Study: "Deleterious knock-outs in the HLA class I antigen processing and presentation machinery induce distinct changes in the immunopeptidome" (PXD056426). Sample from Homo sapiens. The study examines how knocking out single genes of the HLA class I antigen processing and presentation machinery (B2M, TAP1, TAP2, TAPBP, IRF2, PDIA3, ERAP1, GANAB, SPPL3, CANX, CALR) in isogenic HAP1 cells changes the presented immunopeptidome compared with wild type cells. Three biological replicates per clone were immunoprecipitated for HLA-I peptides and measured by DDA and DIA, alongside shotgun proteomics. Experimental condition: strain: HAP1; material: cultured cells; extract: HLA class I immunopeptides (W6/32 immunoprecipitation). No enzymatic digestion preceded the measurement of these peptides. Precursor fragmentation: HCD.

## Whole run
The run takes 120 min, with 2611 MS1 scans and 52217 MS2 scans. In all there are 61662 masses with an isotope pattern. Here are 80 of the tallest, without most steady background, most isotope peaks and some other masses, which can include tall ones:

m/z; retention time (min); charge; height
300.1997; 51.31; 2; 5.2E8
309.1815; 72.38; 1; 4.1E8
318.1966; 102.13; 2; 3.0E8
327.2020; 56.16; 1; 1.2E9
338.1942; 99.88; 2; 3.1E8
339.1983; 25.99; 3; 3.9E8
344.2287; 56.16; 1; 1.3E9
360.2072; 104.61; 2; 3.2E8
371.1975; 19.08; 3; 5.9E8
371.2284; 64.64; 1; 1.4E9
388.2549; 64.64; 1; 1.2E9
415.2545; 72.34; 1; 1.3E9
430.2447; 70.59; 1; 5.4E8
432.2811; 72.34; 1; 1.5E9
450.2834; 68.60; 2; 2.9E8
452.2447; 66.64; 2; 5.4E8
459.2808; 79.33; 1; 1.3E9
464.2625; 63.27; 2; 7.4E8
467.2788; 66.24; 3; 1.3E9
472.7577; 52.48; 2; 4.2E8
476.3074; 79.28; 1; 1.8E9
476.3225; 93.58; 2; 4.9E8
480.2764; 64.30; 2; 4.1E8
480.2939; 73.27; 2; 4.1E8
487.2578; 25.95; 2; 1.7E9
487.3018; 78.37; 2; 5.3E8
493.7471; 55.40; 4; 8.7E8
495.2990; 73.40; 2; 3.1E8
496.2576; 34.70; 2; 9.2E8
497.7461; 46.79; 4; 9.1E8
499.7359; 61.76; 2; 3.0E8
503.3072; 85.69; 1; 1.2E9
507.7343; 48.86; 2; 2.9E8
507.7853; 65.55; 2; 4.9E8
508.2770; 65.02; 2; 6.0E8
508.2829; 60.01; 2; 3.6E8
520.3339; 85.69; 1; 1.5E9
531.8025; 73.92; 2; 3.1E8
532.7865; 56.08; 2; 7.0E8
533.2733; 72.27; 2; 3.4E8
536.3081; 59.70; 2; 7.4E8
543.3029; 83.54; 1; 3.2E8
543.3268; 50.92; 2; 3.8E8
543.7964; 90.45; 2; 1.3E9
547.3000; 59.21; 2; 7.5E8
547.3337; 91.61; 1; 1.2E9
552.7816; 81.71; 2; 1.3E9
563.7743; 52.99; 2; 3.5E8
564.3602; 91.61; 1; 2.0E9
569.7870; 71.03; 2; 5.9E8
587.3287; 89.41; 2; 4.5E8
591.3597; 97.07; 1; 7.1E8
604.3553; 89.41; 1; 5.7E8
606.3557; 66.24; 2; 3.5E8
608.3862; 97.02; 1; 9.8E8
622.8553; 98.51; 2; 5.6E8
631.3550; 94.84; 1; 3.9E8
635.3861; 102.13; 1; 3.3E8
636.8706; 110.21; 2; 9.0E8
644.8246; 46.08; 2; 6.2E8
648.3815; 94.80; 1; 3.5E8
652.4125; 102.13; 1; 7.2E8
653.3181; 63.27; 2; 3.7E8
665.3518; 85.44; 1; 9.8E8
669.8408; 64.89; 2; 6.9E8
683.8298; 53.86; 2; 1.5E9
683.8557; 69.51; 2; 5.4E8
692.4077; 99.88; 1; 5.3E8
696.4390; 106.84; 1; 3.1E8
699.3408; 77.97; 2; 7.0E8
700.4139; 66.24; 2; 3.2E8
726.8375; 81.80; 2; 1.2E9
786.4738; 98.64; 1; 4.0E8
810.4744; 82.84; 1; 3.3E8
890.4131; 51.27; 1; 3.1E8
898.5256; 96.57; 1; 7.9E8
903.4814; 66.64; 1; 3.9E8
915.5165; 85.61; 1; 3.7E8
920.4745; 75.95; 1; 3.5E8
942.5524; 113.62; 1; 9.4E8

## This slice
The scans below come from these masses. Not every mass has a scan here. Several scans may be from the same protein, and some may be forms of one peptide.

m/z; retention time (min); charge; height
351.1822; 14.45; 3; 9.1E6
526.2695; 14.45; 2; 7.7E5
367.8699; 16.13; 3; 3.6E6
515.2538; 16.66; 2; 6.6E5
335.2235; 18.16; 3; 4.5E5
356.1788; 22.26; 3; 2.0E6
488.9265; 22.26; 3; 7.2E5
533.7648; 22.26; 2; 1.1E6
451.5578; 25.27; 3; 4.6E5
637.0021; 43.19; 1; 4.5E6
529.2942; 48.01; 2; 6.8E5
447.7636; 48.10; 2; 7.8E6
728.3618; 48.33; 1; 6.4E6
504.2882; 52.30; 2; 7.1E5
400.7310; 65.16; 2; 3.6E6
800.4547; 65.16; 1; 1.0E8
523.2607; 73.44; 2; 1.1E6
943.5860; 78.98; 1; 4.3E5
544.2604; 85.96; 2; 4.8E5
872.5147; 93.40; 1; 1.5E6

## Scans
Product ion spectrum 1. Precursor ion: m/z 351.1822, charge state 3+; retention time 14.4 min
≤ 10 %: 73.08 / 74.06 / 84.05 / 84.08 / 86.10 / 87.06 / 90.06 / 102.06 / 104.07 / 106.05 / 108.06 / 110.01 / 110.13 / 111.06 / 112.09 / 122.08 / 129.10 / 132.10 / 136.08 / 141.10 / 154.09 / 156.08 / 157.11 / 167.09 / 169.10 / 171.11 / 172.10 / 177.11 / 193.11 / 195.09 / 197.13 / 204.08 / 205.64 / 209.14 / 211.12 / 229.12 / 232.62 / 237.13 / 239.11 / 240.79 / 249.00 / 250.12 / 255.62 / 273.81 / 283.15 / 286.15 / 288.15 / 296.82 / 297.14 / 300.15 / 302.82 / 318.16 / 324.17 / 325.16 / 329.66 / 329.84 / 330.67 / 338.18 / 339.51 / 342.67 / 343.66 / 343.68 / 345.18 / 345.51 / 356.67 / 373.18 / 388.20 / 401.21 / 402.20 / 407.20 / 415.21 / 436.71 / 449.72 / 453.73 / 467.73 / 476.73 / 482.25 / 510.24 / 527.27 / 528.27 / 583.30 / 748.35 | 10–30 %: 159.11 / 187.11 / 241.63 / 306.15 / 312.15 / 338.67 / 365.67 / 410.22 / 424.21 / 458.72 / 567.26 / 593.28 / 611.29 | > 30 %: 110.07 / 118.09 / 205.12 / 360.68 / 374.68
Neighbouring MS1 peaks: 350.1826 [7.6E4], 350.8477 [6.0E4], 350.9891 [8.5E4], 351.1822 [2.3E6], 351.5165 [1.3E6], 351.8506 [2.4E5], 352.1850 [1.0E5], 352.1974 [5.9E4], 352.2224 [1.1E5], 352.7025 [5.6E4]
Peak identities: 110.07: Imm-H, 374.68: b6 2+, 118.09: y1, 205.12: y2, 365.67: b6-H2O 2+, 306.15: b5 2+, 611.29: b5, 187.11: y2-H2O, 593.28: b5-H2O, 458.72: b8-H2O 2+, 424.21: b7 2+, 510.24: b4, 467.73: b8 2+, 239.11: internal HT, 211.12: internal HT-CO, 286.15: b2, 373.18: b3, 748.35: b6, 255.62: b4 2+, 209.14: internal HV-CO, 297.14: b5-H2O 2+, 583.30: a5, 338.18: internal THV, 237.13: internal HV, 482.25: a4, 84.05: Imm-E-H2O, 415.21: b7-H2O 2+, 74.06: Imm-T, 324.17: internal HVS, 345.51: prec-H2O 3+ isotope, 345.18: prec-H2O 3+, 102.06: Imm-E, 112.09: Imm-R-NH3
Peptide: RESHTHVSV
How sure: 0.99

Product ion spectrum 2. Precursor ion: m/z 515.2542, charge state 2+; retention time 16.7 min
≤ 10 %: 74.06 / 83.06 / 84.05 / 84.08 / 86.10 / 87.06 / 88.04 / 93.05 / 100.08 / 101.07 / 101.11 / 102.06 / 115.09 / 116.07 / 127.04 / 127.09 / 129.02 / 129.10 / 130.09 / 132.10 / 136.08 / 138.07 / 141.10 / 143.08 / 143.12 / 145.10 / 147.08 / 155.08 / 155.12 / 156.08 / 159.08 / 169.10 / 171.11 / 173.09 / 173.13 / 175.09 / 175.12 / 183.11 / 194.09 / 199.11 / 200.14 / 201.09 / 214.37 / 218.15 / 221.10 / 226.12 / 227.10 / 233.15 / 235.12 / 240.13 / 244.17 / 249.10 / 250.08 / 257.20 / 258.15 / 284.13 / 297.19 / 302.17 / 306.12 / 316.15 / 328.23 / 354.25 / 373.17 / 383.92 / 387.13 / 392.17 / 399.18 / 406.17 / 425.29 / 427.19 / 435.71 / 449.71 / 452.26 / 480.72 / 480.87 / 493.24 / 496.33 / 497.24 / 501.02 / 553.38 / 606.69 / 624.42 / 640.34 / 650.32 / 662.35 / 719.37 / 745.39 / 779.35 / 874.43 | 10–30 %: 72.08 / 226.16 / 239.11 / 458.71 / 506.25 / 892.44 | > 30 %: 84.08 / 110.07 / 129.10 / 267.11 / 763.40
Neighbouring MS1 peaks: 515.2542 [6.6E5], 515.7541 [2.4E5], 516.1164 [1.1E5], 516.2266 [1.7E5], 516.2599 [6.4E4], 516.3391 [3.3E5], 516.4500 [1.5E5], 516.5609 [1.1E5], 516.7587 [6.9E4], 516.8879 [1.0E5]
Peak identities: 110.07: Imm-H, 763.40: y7, 267.11: b2, 892.44: y8, 239.11: a2, 506.25: prec-H2O 2+, 249.10: b2-H2O, 86.10: Imm-L/I, 449.71: b8 2+, 84.05: Imm-E-H2O, 102.06: Imm-E, 74.06: Imm-T, 662.35: y6, 132.10: y1, 874.43: y8-H2O, 745.39: y7-H2O, 399.18: b7 2+, 159.08: internal TG, 233.15: y2, 302.17: y3-H2O
Peptide: HETGRESTL
How sure: 0.90

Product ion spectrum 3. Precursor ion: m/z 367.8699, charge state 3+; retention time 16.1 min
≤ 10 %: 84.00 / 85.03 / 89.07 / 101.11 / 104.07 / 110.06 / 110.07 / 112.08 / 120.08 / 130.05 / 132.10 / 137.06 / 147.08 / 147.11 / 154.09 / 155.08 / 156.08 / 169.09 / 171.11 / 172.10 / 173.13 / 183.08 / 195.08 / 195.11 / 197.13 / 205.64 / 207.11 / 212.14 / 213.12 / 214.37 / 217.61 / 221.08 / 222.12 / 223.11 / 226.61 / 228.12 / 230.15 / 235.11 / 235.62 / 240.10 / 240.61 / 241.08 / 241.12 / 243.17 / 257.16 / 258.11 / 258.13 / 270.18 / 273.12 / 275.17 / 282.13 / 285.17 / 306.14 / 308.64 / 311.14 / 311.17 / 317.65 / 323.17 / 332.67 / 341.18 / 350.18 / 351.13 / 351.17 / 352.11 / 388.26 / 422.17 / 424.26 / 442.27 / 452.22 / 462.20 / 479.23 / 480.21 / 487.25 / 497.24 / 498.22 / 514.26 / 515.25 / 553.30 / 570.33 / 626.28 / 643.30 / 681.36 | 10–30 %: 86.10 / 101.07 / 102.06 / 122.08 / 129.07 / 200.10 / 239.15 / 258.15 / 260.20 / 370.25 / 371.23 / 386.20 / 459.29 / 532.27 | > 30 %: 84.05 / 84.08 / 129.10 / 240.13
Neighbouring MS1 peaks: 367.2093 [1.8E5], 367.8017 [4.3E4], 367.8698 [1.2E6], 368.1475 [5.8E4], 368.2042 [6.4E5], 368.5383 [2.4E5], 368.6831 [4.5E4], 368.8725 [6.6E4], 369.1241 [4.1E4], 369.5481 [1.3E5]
Peak identities: 84.05: Imm-E-H2O, 84.08: Imm-K-NH3, 240.13: b2-H2O, 260.20: y2, 101.07: Imm-Q, 102.06: Imm-E, 86.10: Imm-L/I, 371.23: y3-NH3, 459.29: y4, 258.15: b2, 386.20: b3, 370.25: y3-H2O, 388.26: y3, 132.10: y1, 515.25: b4, 570.33: y5-NH3, 497.24: b4-H2O, 101.11: a1, 243.17: y2-NH3, 498.22: b4-NH3, 230.15: y4 2+, 241.12: b2-NH3, 350.18: y6-NH3 2+, 442.27: y4-NH3, 626.28: b5-NH3, 643.30: b5, 258.13: b4 2+, 487.25: y8 2+
Peptide: KEQEQAQKL
How sure: 0.99

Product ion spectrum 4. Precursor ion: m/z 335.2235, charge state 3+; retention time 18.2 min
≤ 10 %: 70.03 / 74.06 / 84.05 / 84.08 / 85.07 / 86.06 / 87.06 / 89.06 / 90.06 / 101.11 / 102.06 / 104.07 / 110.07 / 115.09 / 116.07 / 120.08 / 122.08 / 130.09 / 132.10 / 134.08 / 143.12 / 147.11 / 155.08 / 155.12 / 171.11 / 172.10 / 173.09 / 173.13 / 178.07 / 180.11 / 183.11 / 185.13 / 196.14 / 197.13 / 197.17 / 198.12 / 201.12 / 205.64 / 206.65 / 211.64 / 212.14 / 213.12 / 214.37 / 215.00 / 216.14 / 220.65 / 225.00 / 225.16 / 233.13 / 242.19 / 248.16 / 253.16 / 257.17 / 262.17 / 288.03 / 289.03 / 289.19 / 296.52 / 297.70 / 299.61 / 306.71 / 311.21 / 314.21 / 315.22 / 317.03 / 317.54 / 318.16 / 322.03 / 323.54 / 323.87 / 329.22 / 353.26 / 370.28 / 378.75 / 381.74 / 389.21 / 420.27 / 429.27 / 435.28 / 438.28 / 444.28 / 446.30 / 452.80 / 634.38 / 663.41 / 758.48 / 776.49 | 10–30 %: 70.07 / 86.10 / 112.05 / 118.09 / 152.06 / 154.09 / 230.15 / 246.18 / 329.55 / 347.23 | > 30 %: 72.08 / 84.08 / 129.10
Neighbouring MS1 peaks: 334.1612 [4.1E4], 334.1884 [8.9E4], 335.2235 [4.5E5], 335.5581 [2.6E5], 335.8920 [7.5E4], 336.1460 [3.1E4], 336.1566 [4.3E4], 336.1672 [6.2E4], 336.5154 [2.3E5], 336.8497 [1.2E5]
Peak identities: 84.08: Imm-K-NH3, 72.08: Imm-V, 86.10: Imm-L/I, 347.23: y3, 118.09: y1, 329.55: prec-NH3 3+, 246.18: y2, 74.06: Imm-T, 242.19: b2, 446.30: y4, 634.38: y6, 438.28: y8 2+, 329.22: b6 2+, 225.16: b2-NH3, 220.65: b4-NH3 2+, 381.74: y7 2+, 353.26: b3-NH3, 101.11: a1, 429.27: y4-NH3, 370.28: b3, 435.28: b8-NH3 2+, 389.21: internal STVT, 758.48: b7
Peptide: KLKSTVTKV
How sure: 0.99

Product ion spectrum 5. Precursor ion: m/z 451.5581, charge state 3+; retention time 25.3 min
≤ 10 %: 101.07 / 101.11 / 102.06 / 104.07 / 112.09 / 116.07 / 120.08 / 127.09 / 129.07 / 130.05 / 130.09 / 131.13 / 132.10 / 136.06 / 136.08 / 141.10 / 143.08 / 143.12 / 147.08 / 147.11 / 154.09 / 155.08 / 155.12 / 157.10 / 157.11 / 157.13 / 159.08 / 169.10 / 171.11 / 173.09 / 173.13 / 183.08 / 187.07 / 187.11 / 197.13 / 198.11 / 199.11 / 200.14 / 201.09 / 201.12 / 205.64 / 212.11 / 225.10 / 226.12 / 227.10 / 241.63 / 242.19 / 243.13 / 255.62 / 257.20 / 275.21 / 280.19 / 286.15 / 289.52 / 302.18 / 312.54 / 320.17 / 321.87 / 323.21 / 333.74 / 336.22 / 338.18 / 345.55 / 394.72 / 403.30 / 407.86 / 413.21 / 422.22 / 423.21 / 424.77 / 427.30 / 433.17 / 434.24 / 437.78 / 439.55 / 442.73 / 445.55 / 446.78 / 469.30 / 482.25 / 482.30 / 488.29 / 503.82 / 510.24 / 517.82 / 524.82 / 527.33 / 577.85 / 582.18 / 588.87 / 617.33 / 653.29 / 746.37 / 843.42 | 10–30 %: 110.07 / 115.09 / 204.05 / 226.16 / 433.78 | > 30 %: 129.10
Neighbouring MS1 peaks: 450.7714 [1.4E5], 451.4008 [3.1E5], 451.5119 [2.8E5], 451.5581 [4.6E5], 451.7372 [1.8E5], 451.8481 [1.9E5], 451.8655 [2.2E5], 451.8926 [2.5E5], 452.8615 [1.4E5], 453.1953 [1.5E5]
Peak identities: 110.07: Imm-H, 445.55: prec-H2O 3+, 617.33: y5, 423.21: b3, 746.37: y6, 102.06: Imm-E, 422.22: y7 2+, 510.24: b4, 843.42: y7, 132.10: y1, 112.09: Imm-R-NH3, 212.11: b3 2+, 255.62: b4 2+, 488.29: y4, 482.25: a4, 243.13: y2-H2O, 286.15: b2, 413.21: y7-H2O 2+
Peptide: REHSPEEAREL
How sure: 0.90

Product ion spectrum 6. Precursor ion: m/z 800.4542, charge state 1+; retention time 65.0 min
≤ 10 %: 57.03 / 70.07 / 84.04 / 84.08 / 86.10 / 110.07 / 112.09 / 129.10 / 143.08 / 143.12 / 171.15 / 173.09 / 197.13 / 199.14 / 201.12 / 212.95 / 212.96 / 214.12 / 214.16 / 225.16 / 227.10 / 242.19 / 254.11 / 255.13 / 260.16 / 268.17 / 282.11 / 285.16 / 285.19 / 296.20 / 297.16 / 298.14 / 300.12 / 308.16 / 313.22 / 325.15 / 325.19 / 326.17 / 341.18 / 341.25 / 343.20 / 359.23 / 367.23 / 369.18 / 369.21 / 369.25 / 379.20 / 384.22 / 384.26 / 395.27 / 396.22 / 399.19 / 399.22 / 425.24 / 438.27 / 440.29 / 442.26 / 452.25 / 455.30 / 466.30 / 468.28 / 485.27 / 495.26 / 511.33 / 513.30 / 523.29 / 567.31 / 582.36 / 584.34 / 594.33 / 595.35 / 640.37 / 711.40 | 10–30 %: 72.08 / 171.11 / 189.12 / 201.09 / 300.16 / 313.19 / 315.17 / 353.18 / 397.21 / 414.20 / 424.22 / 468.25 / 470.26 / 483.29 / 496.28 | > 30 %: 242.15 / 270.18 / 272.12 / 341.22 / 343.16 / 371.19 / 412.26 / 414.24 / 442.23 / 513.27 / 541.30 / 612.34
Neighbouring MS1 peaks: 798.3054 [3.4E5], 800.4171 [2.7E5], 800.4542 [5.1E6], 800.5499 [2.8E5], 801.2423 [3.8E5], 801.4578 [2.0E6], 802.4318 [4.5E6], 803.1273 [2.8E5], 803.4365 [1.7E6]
Peak identities: 442.23: b5, 343.16: b4, 272.12: b3, 541.30: b6, 371.19: internal EAAV, 341.22: y4-H2O, 242.15: y3-H2O, 414.24: a5, 270.18: internal AVV, 612.34: b7, 171.11: y2-H2O, 201.09: b2, 72.08: Imm-V, 189.12: y2, 424.22: b5-H2O, 315.17: a4, 513.30: a6, 523.29: b6-H2O, 584.34: a7, 260.16: y3, 325.15: b4-H2O, 369.25: internal VVAV, 594.33: b7-H2O, 173.09: a2, 359.23: y4, 84.04: Imm-E-H2O, 711.40: b8
Peptide: AEAAVVAVA
How sure: 0.99

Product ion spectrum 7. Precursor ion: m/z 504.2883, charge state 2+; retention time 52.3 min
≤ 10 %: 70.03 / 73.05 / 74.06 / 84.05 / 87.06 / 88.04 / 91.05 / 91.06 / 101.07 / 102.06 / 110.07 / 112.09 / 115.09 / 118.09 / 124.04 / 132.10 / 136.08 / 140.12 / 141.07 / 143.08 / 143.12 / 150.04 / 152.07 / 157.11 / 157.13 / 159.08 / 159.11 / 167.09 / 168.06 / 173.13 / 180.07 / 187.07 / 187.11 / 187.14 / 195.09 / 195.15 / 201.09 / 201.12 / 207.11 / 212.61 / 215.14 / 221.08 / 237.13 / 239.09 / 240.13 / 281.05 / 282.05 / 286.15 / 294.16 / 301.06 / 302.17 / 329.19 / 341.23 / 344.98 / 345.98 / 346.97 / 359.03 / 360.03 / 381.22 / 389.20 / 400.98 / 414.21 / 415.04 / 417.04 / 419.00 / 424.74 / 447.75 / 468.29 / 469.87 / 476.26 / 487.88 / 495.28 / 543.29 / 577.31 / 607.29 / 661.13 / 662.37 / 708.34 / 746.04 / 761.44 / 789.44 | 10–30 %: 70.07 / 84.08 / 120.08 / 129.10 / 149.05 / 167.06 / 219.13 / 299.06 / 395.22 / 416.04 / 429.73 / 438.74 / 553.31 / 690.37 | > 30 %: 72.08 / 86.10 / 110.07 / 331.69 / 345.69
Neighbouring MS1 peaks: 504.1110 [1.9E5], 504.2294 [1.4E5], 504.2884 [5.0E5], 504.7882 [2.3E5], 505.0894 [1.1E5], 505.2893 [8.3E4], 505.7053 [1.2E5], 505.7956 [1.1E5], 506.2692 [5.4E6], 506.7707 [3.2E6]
Peak identities: 345.69: b6 2+, 110.07: Imm-H, 72.08: Imm-V, 86.10: Imm-L/I, 553.31: b5, 690.37: b6, 70.07: Imm-P, 438.74: b8 2+, 395.22: b7 2+, 219.13: y2, 429.73: b8-H2O 2+, 187.11: internal VS, 132.10: y1, 84.05: Imm-E-H2O, 201.12: y2-H2O, 495.28: prec-H2O 2+, 102.06: Imm-E, 286.15: b2, 159.11: internal VS-CO, 662.37: a6, 240.13: b4-NH3 2+, 237.13: internal HV, 112.09: Imm-R-NH3, 789.44: b7, 195.09: internal GH, 294.16: internal GHV, 761.44: a7, 167.09: internal GH-CO
Peptide: REPLGHVSL
How sure: 0.98

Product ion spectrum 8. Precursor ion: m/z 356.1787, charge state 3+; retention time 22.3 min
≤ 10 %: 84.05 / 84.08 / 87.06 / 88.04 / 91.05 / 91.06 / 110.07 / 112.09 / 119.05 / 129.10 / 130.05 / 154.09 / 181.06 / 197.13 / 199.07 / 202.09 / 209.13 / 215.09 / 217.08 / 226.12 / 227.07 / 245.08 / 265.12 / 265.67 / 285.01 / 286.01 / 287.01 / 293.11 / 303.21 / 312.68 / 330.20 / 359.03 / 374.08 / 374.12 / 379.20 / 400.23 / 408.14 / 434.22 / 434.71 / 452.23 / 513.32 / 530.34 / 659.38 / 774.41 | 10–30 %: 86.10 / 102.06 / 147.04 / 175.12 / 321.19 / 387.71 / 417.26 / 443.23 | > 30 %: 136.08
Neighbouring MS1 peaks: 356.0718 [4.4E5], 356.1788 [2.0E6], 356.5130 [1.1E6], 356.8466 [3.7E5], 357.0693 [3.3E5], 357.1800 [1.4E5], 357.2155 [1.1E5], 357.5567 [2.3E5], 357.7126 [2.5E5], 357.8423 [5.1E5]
Peak identities: 136.08: Imm-Y, 443.23: y7-H2O 2+, 86.10: Imm-L/I, 417.26: y3, 102.06: Imm-E, 321.19: y5-H2O 2+, 175.12: y1, 387.71: y6 2+, 530.34: y4, 245.08: internal ED, 265.12: a2, 84.05: Imm-E-H2O, 217.08: internal ED-CO, 452.23: y7 2+, 303.21: y2, 227.07: internal ED-H2O, 265.67: y4 2+, 330.20: y5 2+, 400.23: y3-NH3, 659.38: y5, 84.08: Imm-K-NH3, 209.13: y3 2+, 293.11: b2, 379.20: y6-NH3 2+, 408.14: b3, 88.04: Imm-D, 374.12: internal EDE, 774.41: y6, 112.09: Imm-R-NH3, 513.32: y4-NH3, 87.06: Imm-N
Peptide: YEDEINKR
How sure: 0.99

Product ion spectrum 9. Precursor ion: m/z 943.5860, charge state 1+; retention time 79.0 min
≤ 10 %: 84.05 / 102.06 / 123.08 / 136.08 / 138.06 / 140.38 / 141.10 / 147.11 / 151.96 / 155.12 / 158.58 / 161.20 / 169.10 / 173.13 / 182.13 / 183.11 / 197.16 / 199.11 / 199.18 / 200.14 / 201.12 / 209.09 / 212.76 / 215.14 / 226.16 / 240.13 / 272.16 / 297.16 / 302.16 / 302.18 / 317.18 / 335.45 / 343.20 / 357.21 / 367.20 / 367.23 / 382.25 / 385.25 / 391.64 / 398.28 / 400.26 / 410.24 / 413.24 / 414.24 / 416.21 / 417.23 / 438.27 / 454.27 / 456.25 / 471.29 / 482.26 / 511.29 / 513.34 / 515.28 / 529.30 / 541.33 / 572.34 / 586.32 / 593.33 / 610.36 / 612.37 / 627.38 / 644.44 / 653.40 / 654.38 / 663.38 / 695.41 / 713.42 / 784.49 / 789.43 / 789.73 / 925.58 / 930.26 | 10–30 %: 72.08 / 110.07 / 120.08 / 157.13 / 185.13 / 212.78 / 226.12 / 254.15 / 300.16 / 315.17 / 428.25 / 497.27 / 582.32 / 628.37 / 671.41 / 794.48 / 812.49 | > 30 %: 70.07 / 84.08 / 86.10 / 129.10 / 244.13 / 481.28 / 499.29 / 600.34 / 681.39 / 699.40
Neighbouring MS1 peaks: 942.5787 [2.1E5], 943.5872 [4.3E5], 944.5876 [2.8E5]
Peak identities: 84.08: Imm-K-NH3, 499.29: b5, 699.40: b7, 681.39: b7-H2O, 481.28: b5-H2O, 600.34: b6, 86.10: Imm-L/I, 428.25: b4, 582.32: b6-H2O, 72.08: Imm-V, 794.48: b8-H2O, 185.13: b2, 812.49: b8, 300.16: b3, 671.41: a7, 157.13: a2, 315.17: internal DKA, 385.25: internal ATVL, 400.26: a4, 357.21: internal LDK, 272.16: a3, 410.24: b4-H2O, 471.29: a5, 572.34: a6, 784.49: a8, 416.21: internal DKAT, 644.44: y6, 925.58: prec-H2O, 482.26: b5-NH3
Peptide: ALDKATVLL
How sure: 0.99

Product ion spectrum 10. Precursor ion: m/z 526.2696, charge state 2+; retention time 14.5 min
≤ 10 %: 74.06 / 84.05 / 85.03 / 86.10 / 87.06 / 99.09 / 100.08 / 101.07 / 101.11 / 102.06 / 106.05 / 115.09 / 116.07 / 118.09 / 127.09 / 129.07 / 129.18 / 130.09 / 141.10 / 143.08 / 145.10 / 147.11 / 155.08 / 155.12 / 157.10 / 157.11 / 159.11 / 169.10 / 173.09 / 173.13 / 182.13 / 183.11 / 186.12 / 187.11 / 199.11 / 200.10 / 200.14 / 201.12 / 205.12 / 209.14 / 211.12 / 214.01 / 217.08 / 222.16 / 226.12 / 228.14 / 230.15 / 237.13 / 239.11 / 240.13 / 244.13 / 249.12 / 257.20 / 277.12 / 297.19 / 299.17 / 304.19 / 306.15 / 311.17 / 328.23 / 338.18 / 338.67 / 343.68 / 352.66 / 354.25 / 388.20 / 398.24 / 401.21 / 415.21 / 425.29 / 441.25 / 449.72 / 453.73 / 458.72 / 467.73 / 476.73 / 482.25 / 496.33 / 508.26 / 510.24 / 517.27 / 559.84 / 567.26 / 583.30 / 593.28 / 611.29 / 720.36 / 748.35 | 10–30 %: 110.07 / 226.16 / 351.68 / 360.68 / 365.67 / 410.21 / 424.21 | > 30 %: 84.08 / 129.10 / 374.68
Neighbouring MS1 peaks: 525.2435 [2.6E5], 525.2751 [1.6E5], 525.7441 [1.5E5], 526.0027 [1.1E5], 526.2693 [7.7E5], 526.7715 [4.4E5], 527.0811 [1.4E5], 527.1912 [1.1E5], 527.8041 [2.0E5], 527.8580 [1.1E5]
The same neutral mass as scan 1, in a different charge state and at about the same time. Shared peaks include that scan's b5, b5 2+, b6, b6 2+, b7 2+, b8 2+, y1 and y2.
Peak identities: 374.68: b6 2+, 110.07: Imm-H, 424.21: b7 2+, 365.67: b6-H2O 2+, 611.29: b5, 467.73: b8 2+, 458.72: b8-H2O 2+, 748.35: b6, 84.05: Imm-E-H2O, 205.12: y2, 187.11: y2-H2O, 102.06: Imm-E, 510.24: b4, 593.28: b5-H2O, 74.06: Imm-T, 517.27: prec-H2O 2+, 415.21: b7-H2O 2+, 441.25: y4, 583.30: a5, 720.36: a6, 482.25: a4, 338.18: internal THV, 306.15: b5 2+, 304.19: y3, 118.09: y1, 100.08: y1-H2O
Peptide: RESHTHVSV
How sure: 0.98

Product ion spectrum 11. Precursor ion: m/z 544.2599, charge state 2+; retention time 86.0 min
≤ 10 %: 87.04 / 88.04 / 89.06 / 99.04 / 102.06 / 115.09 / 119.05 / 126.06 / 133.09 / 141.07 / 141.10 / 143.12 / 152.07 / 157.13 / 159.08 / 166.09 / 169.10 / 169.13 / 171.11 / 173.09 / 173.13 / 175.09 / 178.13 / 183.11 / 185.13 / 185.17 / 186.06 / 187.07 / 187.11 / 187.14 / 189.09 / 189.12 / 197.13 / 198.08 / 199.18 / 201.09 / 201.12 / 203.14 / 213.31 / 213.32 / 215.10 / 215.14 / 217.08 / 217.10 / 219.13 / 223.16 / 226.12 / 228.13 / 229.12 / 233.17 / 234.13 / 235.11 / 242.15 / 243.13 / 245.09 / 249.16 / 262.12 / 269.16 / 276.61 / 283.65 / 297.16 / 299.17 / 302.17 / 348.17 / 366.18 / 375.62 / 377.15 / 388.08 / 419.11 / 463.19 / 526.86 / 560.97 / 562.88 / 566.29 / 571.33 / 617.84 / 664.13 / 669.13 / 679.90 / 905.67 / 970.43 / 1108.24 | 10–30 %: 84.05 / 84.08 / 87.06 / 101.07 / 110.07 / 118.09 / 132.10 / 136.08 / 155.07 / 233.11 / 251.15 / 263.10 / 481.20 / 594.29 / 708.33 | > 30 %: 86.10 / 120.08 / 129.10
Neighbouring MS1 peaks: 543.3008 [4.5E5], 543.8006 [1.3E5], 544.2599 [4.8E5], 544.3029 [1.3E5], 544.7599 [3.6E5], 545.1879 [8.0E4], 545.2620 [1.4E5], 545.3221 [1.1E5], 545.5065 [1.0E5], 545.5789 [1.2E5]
Peak identities: 86.10: Imm-L/I, 120.08: Imm-F, 481.20: b4, 118.09: y1, 708.33: b6, 110.07: Imm-H, 233.11: y2, 594.29: b5, 87.06: Imm-N, 251.15: b2, 263.10: internal FD, 566.29: a5, 88.04: Imm-D, 201.12: internal LD-CO, 223.16: a2, 366.18: b3, 235.11: internal FD-CO, 970.43: b8, 215.10: y2-H2O, 262.12: internal NF, 234.13: internal NF-CO, 228.13: internal IN, 229.12: internal LD, 377.15: internal NFD, 348.17: b3-H2O, 463.19: b4-H2O
Peptide: HLDDINFDV
How sure: 0.99

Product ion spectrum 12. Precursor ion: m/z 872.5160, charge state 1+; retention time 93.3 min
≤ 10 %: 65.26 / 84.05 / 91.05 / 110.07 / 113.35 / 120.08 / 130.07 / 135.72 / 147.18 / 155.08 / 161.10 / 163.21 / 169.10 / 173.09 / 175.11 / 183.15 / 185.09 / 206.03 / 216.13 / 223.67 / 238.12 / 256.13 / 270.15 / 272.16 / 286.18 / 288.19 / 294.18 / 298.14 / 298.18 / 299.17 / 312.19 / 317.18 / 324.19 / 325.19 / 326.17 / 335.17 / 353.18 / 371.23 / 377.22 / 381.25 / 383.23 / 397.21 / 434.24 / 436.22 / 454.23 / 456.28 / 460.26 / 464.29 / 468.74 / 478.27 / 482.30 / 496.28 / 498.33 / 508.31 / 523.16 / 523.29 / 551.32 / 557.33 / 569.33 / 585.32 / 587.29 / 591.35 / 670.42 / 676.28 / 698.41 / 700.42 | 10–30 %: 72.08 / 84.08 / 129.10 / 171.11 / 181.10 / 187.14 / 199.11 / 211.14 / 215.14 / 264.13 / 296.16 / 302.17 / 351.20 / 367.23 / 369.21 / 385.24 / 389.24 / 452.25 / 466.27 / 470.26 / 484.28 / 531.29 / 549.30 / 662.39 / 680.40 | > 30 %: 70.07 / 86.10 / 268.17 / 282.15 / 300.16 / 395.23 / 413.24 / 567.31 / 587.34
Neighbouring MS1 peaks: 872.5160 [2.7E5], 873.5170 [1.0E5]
Peak identities: 587.34: y6, 282.15: internal PTT-H2O, 86.10: Imm-L/I, 413.24: internal TLPT, 300.16: internal PTT, 70.07: Imm-P, 567.31: b6-H2O, 680.40: b7-H2O, 389.24: y4, 72.08: Imm-V, 470.26: internal PTTLG, 466.27: b5-H2O, 484.28: b5, 585.32: b6, 569.33: y6-H2O, 286.18: b3, 272.16: internal TLG, 312.19: internal TLP, 700.42: y7, 371.23: y4-H2O, 698.41: b7, 173.09: b2, 670.42: a7, 557.33: a6, 294.18: internal TLP-H2O, 288.19: y3, 456.28: a5, 175.11: y2, 383.23: b4
Peptide: ATLPTTLGV
How sure: 0.99

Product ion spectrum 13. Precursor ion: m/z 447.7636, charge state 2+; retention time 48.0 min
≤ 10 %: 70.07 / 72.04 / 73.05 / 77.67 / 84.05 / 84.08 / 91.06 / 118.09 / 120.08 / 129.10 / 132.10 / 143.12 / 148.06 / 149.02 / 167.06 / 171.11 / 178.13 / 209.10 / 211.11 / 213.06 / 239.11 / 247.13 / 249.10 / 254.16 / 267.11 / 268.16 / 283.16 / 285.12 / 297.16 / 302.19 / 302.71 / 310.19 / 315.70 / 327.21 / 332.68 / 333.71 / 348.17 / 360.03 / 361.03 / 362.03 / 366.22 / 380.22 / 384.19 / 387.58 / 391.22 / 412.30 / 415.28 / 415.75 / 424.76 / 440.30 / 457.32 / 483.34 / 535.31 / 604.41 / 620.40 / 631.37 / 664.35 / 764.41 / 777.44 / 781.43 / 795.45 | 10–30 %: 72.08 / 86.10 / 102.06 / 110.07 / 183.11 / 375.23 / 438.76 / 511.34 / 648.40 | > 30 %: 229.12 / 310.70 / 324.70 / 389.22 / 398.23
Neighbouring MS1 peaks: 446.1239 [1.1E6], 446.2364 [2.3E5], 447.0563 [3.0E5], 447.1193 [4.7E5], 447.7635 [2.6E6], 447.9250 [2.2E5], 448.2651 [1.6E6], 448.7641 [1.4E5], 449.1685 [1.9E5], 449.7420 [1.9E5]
Peak identities: 324.70: b6 2+, 389.22: b7 2+, 229.12: y2-H2O, 102.06: Imm-E, 648.40: b6, 110.07: Imm-H, 86.10: Imm-L/I, 511.34: b5, 72.08: Imm-V, 438.76: prec-H2O 2+, 620.40: a6, 118.09: y1, 84.05: Imm-E-H2O, 327.21: b3, 483.34: a5, 384.19: y3, 267.11: internal HE, 247.13: y2, 171.11: b2, 440.30: b4, 391.22: y7 2+, 781.43: y7, 143.12: a2, 777.44: b7, 209.10: internal AH, 380.22: b7-H2O 2+, 249.10: internal HE-H2O, 412.30: a4, 239.11: internal HE-CO, 764.41: y7-NH3, 310.19: b3-NH3, 631.37: b6-NH3, 315.70: b6-H2O 2+
Peptide: LGRLAHEV
How sure: 0.99

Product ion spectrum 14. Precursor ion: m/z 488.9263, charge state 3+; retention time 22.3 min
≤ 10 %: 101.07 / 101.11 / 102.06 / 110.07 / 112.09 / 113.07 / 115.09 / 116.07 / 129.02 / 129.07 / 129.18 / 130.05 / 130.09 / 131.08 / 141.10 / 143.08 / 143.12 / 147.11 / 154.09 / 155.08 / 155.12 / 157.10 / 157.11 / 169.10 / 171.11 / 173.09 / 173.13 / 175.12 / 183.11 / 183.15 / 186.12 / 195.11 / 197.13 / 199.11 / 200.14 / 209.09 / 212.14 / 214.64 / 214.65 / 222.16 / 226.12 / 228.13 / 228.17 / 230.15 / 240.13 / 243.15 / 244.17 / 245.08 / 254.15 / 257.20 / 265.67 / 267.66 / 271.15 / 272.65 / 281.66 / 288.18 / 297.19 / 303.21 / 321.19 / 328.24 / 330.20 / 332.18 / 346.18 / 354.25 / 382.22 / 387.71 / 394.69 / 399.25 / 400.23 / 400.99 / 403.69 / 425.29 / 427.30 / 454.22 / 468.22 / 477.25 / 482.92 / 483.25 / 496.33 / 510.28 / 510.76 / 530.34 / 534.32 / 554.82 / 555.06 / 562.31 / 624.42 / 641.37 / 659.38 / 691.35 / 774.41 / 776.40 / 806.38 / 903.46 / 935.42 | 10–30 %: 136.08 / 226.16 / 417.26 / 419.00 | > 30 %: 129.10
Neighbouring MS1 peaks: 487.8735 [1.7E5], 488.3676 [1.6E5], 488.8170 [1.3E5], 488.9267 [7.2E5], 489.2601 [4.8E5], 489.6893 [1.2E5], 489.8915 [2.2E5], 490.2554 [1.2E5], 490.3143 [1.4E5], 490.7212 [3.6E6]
Against scan 8, this peptide measures about 398.24 Da heavier. Shared peaks include that scan's y2, y3, y4, y4 2+, y5, y5 2+, y6 and y6 2+. Moved by the same mass: scan 8's b2 to 691.35 (b5 here), b3 to 806.38 (b6 here).
Peak identities: 136.08: Imm-Y, 417.26: y3, 175.12: y1, 530.34: y4, 483.25: prec-NH3 3+, 482.92: prec-H2O 3+, 102.06: Imm-E, 774.41: y6, 272.65: b4-H2O 2+, 403.69: b6 2+, 659.38: y5, 399.25: b3, 321.19: y5-H2O 2+, 806.38: b6, 903.46: y7, 346.18: b5 2+, 387.71: y6 2+, 562.31: b4, 691.35: b5, 271.15: b2, 400.23: y3-NH3, 303.21: y2, 468.22: b7 2+, 641.37: y5-H2O, 112.09: Imm-R-NH3, 935.42: b7, 281.66: b4 2+, 330.20: y5 2+, 265.67: y4 2+, 534.32: a4, 101.11: Imm-K, 394.69: b6-H2O 2+, 382.22: b3-NH3, 157.11: y1-H2O
Peptide: RNKYEDEINKR
How sure: 0.99

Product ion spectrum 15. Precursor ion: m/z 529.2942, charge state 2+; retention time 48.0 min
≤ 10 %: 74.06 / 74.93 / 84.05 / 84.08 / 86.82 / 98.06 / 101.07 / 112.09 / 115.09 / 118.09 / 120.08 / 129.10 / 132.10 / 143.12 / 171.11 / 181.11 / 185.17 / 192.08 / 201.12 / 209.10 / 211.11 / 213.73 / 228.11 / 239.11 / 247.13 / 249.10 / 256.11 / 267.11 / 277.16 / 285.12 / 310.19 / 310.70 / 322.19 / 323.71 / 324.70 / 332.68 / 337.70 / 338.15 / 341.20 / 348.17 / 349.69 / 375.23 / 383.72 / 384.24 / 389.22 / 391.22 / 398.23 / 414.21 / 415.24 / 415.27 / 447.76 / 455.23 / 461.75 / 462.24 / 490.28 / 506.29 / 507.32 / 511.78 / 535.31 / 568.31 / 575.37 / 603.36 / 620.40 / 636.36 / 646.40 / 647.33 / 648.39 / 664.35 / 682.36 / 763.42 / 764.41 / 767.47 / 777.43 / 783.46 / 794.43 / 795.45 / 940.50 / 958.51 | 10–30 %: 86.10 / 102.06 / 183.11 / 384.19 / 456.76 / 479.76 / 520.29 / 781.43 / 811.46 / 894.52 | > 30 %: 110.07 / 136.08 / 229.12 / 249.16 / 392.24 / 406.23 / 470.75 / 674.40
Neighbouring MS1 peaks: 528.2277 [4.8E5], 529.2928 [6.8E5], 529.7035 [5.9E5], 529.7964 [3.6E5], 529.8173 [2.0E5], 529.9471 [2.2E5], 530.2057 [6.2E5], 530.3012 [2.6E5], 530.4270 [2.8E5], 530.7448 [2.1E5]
Against scan 13, this peptide measures about 163.06 Da heavier. Recurring here: scan 13's y1, y2, y3, y7 and y7 2+. Shifted by that mass, divided by the ion's charge: that scan's b3 to 490.28 (b4 here), b4 to 603.36 (b5 here), b5 to 674.40 (b6 here), b6 to 811.46 (b7 here), b6 2+ to 406.23 (b7 2+ here).
Peak identities: 136.08: Imm-Y, 406.23: b7 2+, 110.07: Imm-H, 229.12: y2-H2O, 249.16: a2, 470.75: b8 2+, 674.40: b6, 781.43: y7, 811.46: b7, 102.06: Imm-E, 86.10: Imm-L/I, 894.52: y8, 384.19: y3, 520.29: prec-H2O 2+, 646.40: a6, 783.46: a7, 277.16: b2, 267.11: internal HE, 84.05: Imm-E-H2O, 490.28: b4, 118.09: y1, 447.76: y8 2+, 228.11: y4 2+, 143.12: internal LG-CO, 603.36: b5, 247.13: y2, 209.10: internal AH, 764.41: y7-NH3, 575.37: a5, 239.11: internal HE-CO, 171.11: internal LG, 462.24: b8-NH3 2+, 249.10: internal HE-H2O, 338.15: internal AHE, 391.22: y7 2+, 461.75: b8-H2O 2+, 455.23: y4, 794.43: b7-NH3, 337.70: b6 2+, 322.19: internal LAH, 112.09: Imm-R-NH3, 940.50: b8, 181.11: internal AH-CO, 763.42: y7-H2O, 568.31: y5
Peptide: YLGRLAHEV
How sure: 0.99

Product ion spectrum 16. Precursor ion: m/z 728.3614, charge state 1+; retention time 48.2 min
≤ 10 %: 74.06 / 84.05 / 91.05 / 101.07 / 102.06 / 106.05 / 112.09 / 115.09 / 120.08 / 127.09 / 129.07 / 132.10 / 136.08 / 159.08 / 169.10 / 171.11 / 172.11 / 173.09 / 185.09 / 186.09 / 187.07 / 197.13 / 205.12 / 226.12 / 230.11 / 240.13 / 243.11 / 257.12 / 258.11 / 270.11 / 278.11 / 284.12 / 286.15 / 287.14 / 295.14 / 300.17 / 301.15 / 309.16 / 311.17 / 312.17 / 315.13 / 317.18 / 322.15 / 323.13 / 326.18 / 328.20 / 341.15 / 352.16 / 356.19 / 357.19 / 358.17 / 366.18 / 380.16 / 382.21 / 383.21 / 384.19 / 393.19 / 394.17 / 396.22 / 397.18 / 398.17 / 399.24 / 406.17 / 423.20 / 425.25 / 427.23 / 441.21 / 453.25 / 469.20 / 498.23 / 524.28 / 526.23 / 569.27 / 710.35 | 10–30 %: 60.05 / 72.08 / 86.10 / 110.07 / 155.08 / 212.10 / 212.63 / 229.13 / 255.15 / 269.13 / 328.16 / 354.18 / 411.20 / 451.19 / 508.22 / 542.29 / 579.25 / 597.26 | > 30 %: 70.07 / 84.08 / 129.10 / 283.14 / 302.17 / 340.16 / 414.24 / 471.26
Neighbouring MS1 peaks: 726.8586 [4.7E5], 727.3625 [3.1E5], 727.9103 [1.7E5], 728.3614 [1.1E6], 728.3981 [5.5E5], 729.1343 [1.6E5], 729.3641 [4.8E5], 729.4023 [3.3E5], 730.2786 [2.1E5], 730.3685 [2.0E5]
Peak identities: 414.24: y5, 471.26: y6, 283.14: internal AGPG, 70.07: Imm-P, 86.10: Imm-L/I, 579.25: b8-H2O, 212.10: internal GPG, 542.29: y7, 269.13: internal GPGG, 451.19: b6-H2O, 508.22: b7-H2O, 597.26: b8, 469.20: b6, 187.07: b2, 526.23: b7, 315.13: b4, 226.12: internal AGP, 186.09: internal GGA, 84.05: Imm-E-H2O, 258.11: b3, 394.17: b5-H2O, 132.10: y1, 710.35: prec-H2O, 441.21: a6, 102.06: Imm-E, 569.27: a8, 230.11: a3, 498.23: a7, 317.18: y4, 287.14: a4, 159.08: a2
Peptide: GEAGPGGAL
How sure: 0.99

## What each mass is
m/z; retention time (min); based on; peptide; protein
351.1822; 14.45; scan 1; RESHTHVSV; UPF2
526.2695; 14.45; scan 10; RESHTHVSV; UPF2
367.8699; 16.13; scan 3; KEQEQAQKL; SCYL2
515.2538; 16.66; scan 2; HETGRESTL; UTP20
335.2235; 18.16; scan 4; KLKSTVTKV; SCYL2
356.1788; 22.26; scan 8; YEDEINKR; KRT1 (or a close relative), a contaminant
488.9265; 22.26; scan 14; RNKYEDEINKR; KRT1 (or a close relative), a contaminant
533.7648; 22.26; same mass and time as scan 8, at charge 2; YEDEINKR; KRT1 (or a close relative), a contaminant
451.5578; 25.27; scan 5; REHSPEEAREL; AP5B1
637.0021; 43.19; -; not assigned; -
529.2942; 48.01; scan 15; YLGRLAHEV; RPL13A
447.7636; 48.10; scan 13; LGRLAHEV; RPL13A
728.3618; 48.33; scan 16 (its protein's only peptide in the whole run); GEAGPGGAL; ZNF219 (rests on one peptide)
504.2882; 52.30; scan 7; REPLGHVSL; ADGRV1
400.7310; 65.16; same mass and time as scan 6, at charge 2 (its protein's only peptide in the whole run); AEAAVVAVA; SELENOH (rests on one peptide)
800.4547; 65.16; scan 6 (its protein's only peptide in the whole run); AEAAVVAVA; SELENOH (rests on one peptide)
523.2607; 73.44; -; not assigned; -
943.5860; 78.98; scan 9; ALDKATVLL; PDCD4
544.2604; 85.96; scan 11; HLDDINFDV; UTP20
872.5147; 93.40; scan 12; ATLPTTLGV; BCORL1

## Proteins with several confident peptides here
- Scans 2 and 11: 2 peptides of Small subunit processome component 20 homolog (UTP20, O75691). These scans cover residues 1440-1448 and 2296-2304 of its 2785 residues.
- Scans 3 and 4: 2 peptides of SCY1-like protein 2 (SCYL2, Q6P3W7). These scans cover residues 7-15 and 688-696 of its 929 residues.
- Scans 8 and 14: 2 peptides of Keratin, type II cytoskeletal 1 (KRT1, P04264), a common contaminant. These scans cover residues 267-277 of its 644 residues. 1 of the peptides could also come from a close relative.
- Scans 13 and 15: 2 peptides of Large ribosomal subunit protein uL13 (RPL13A, P40429). These scans cover residues 137-145 of its 203 residues.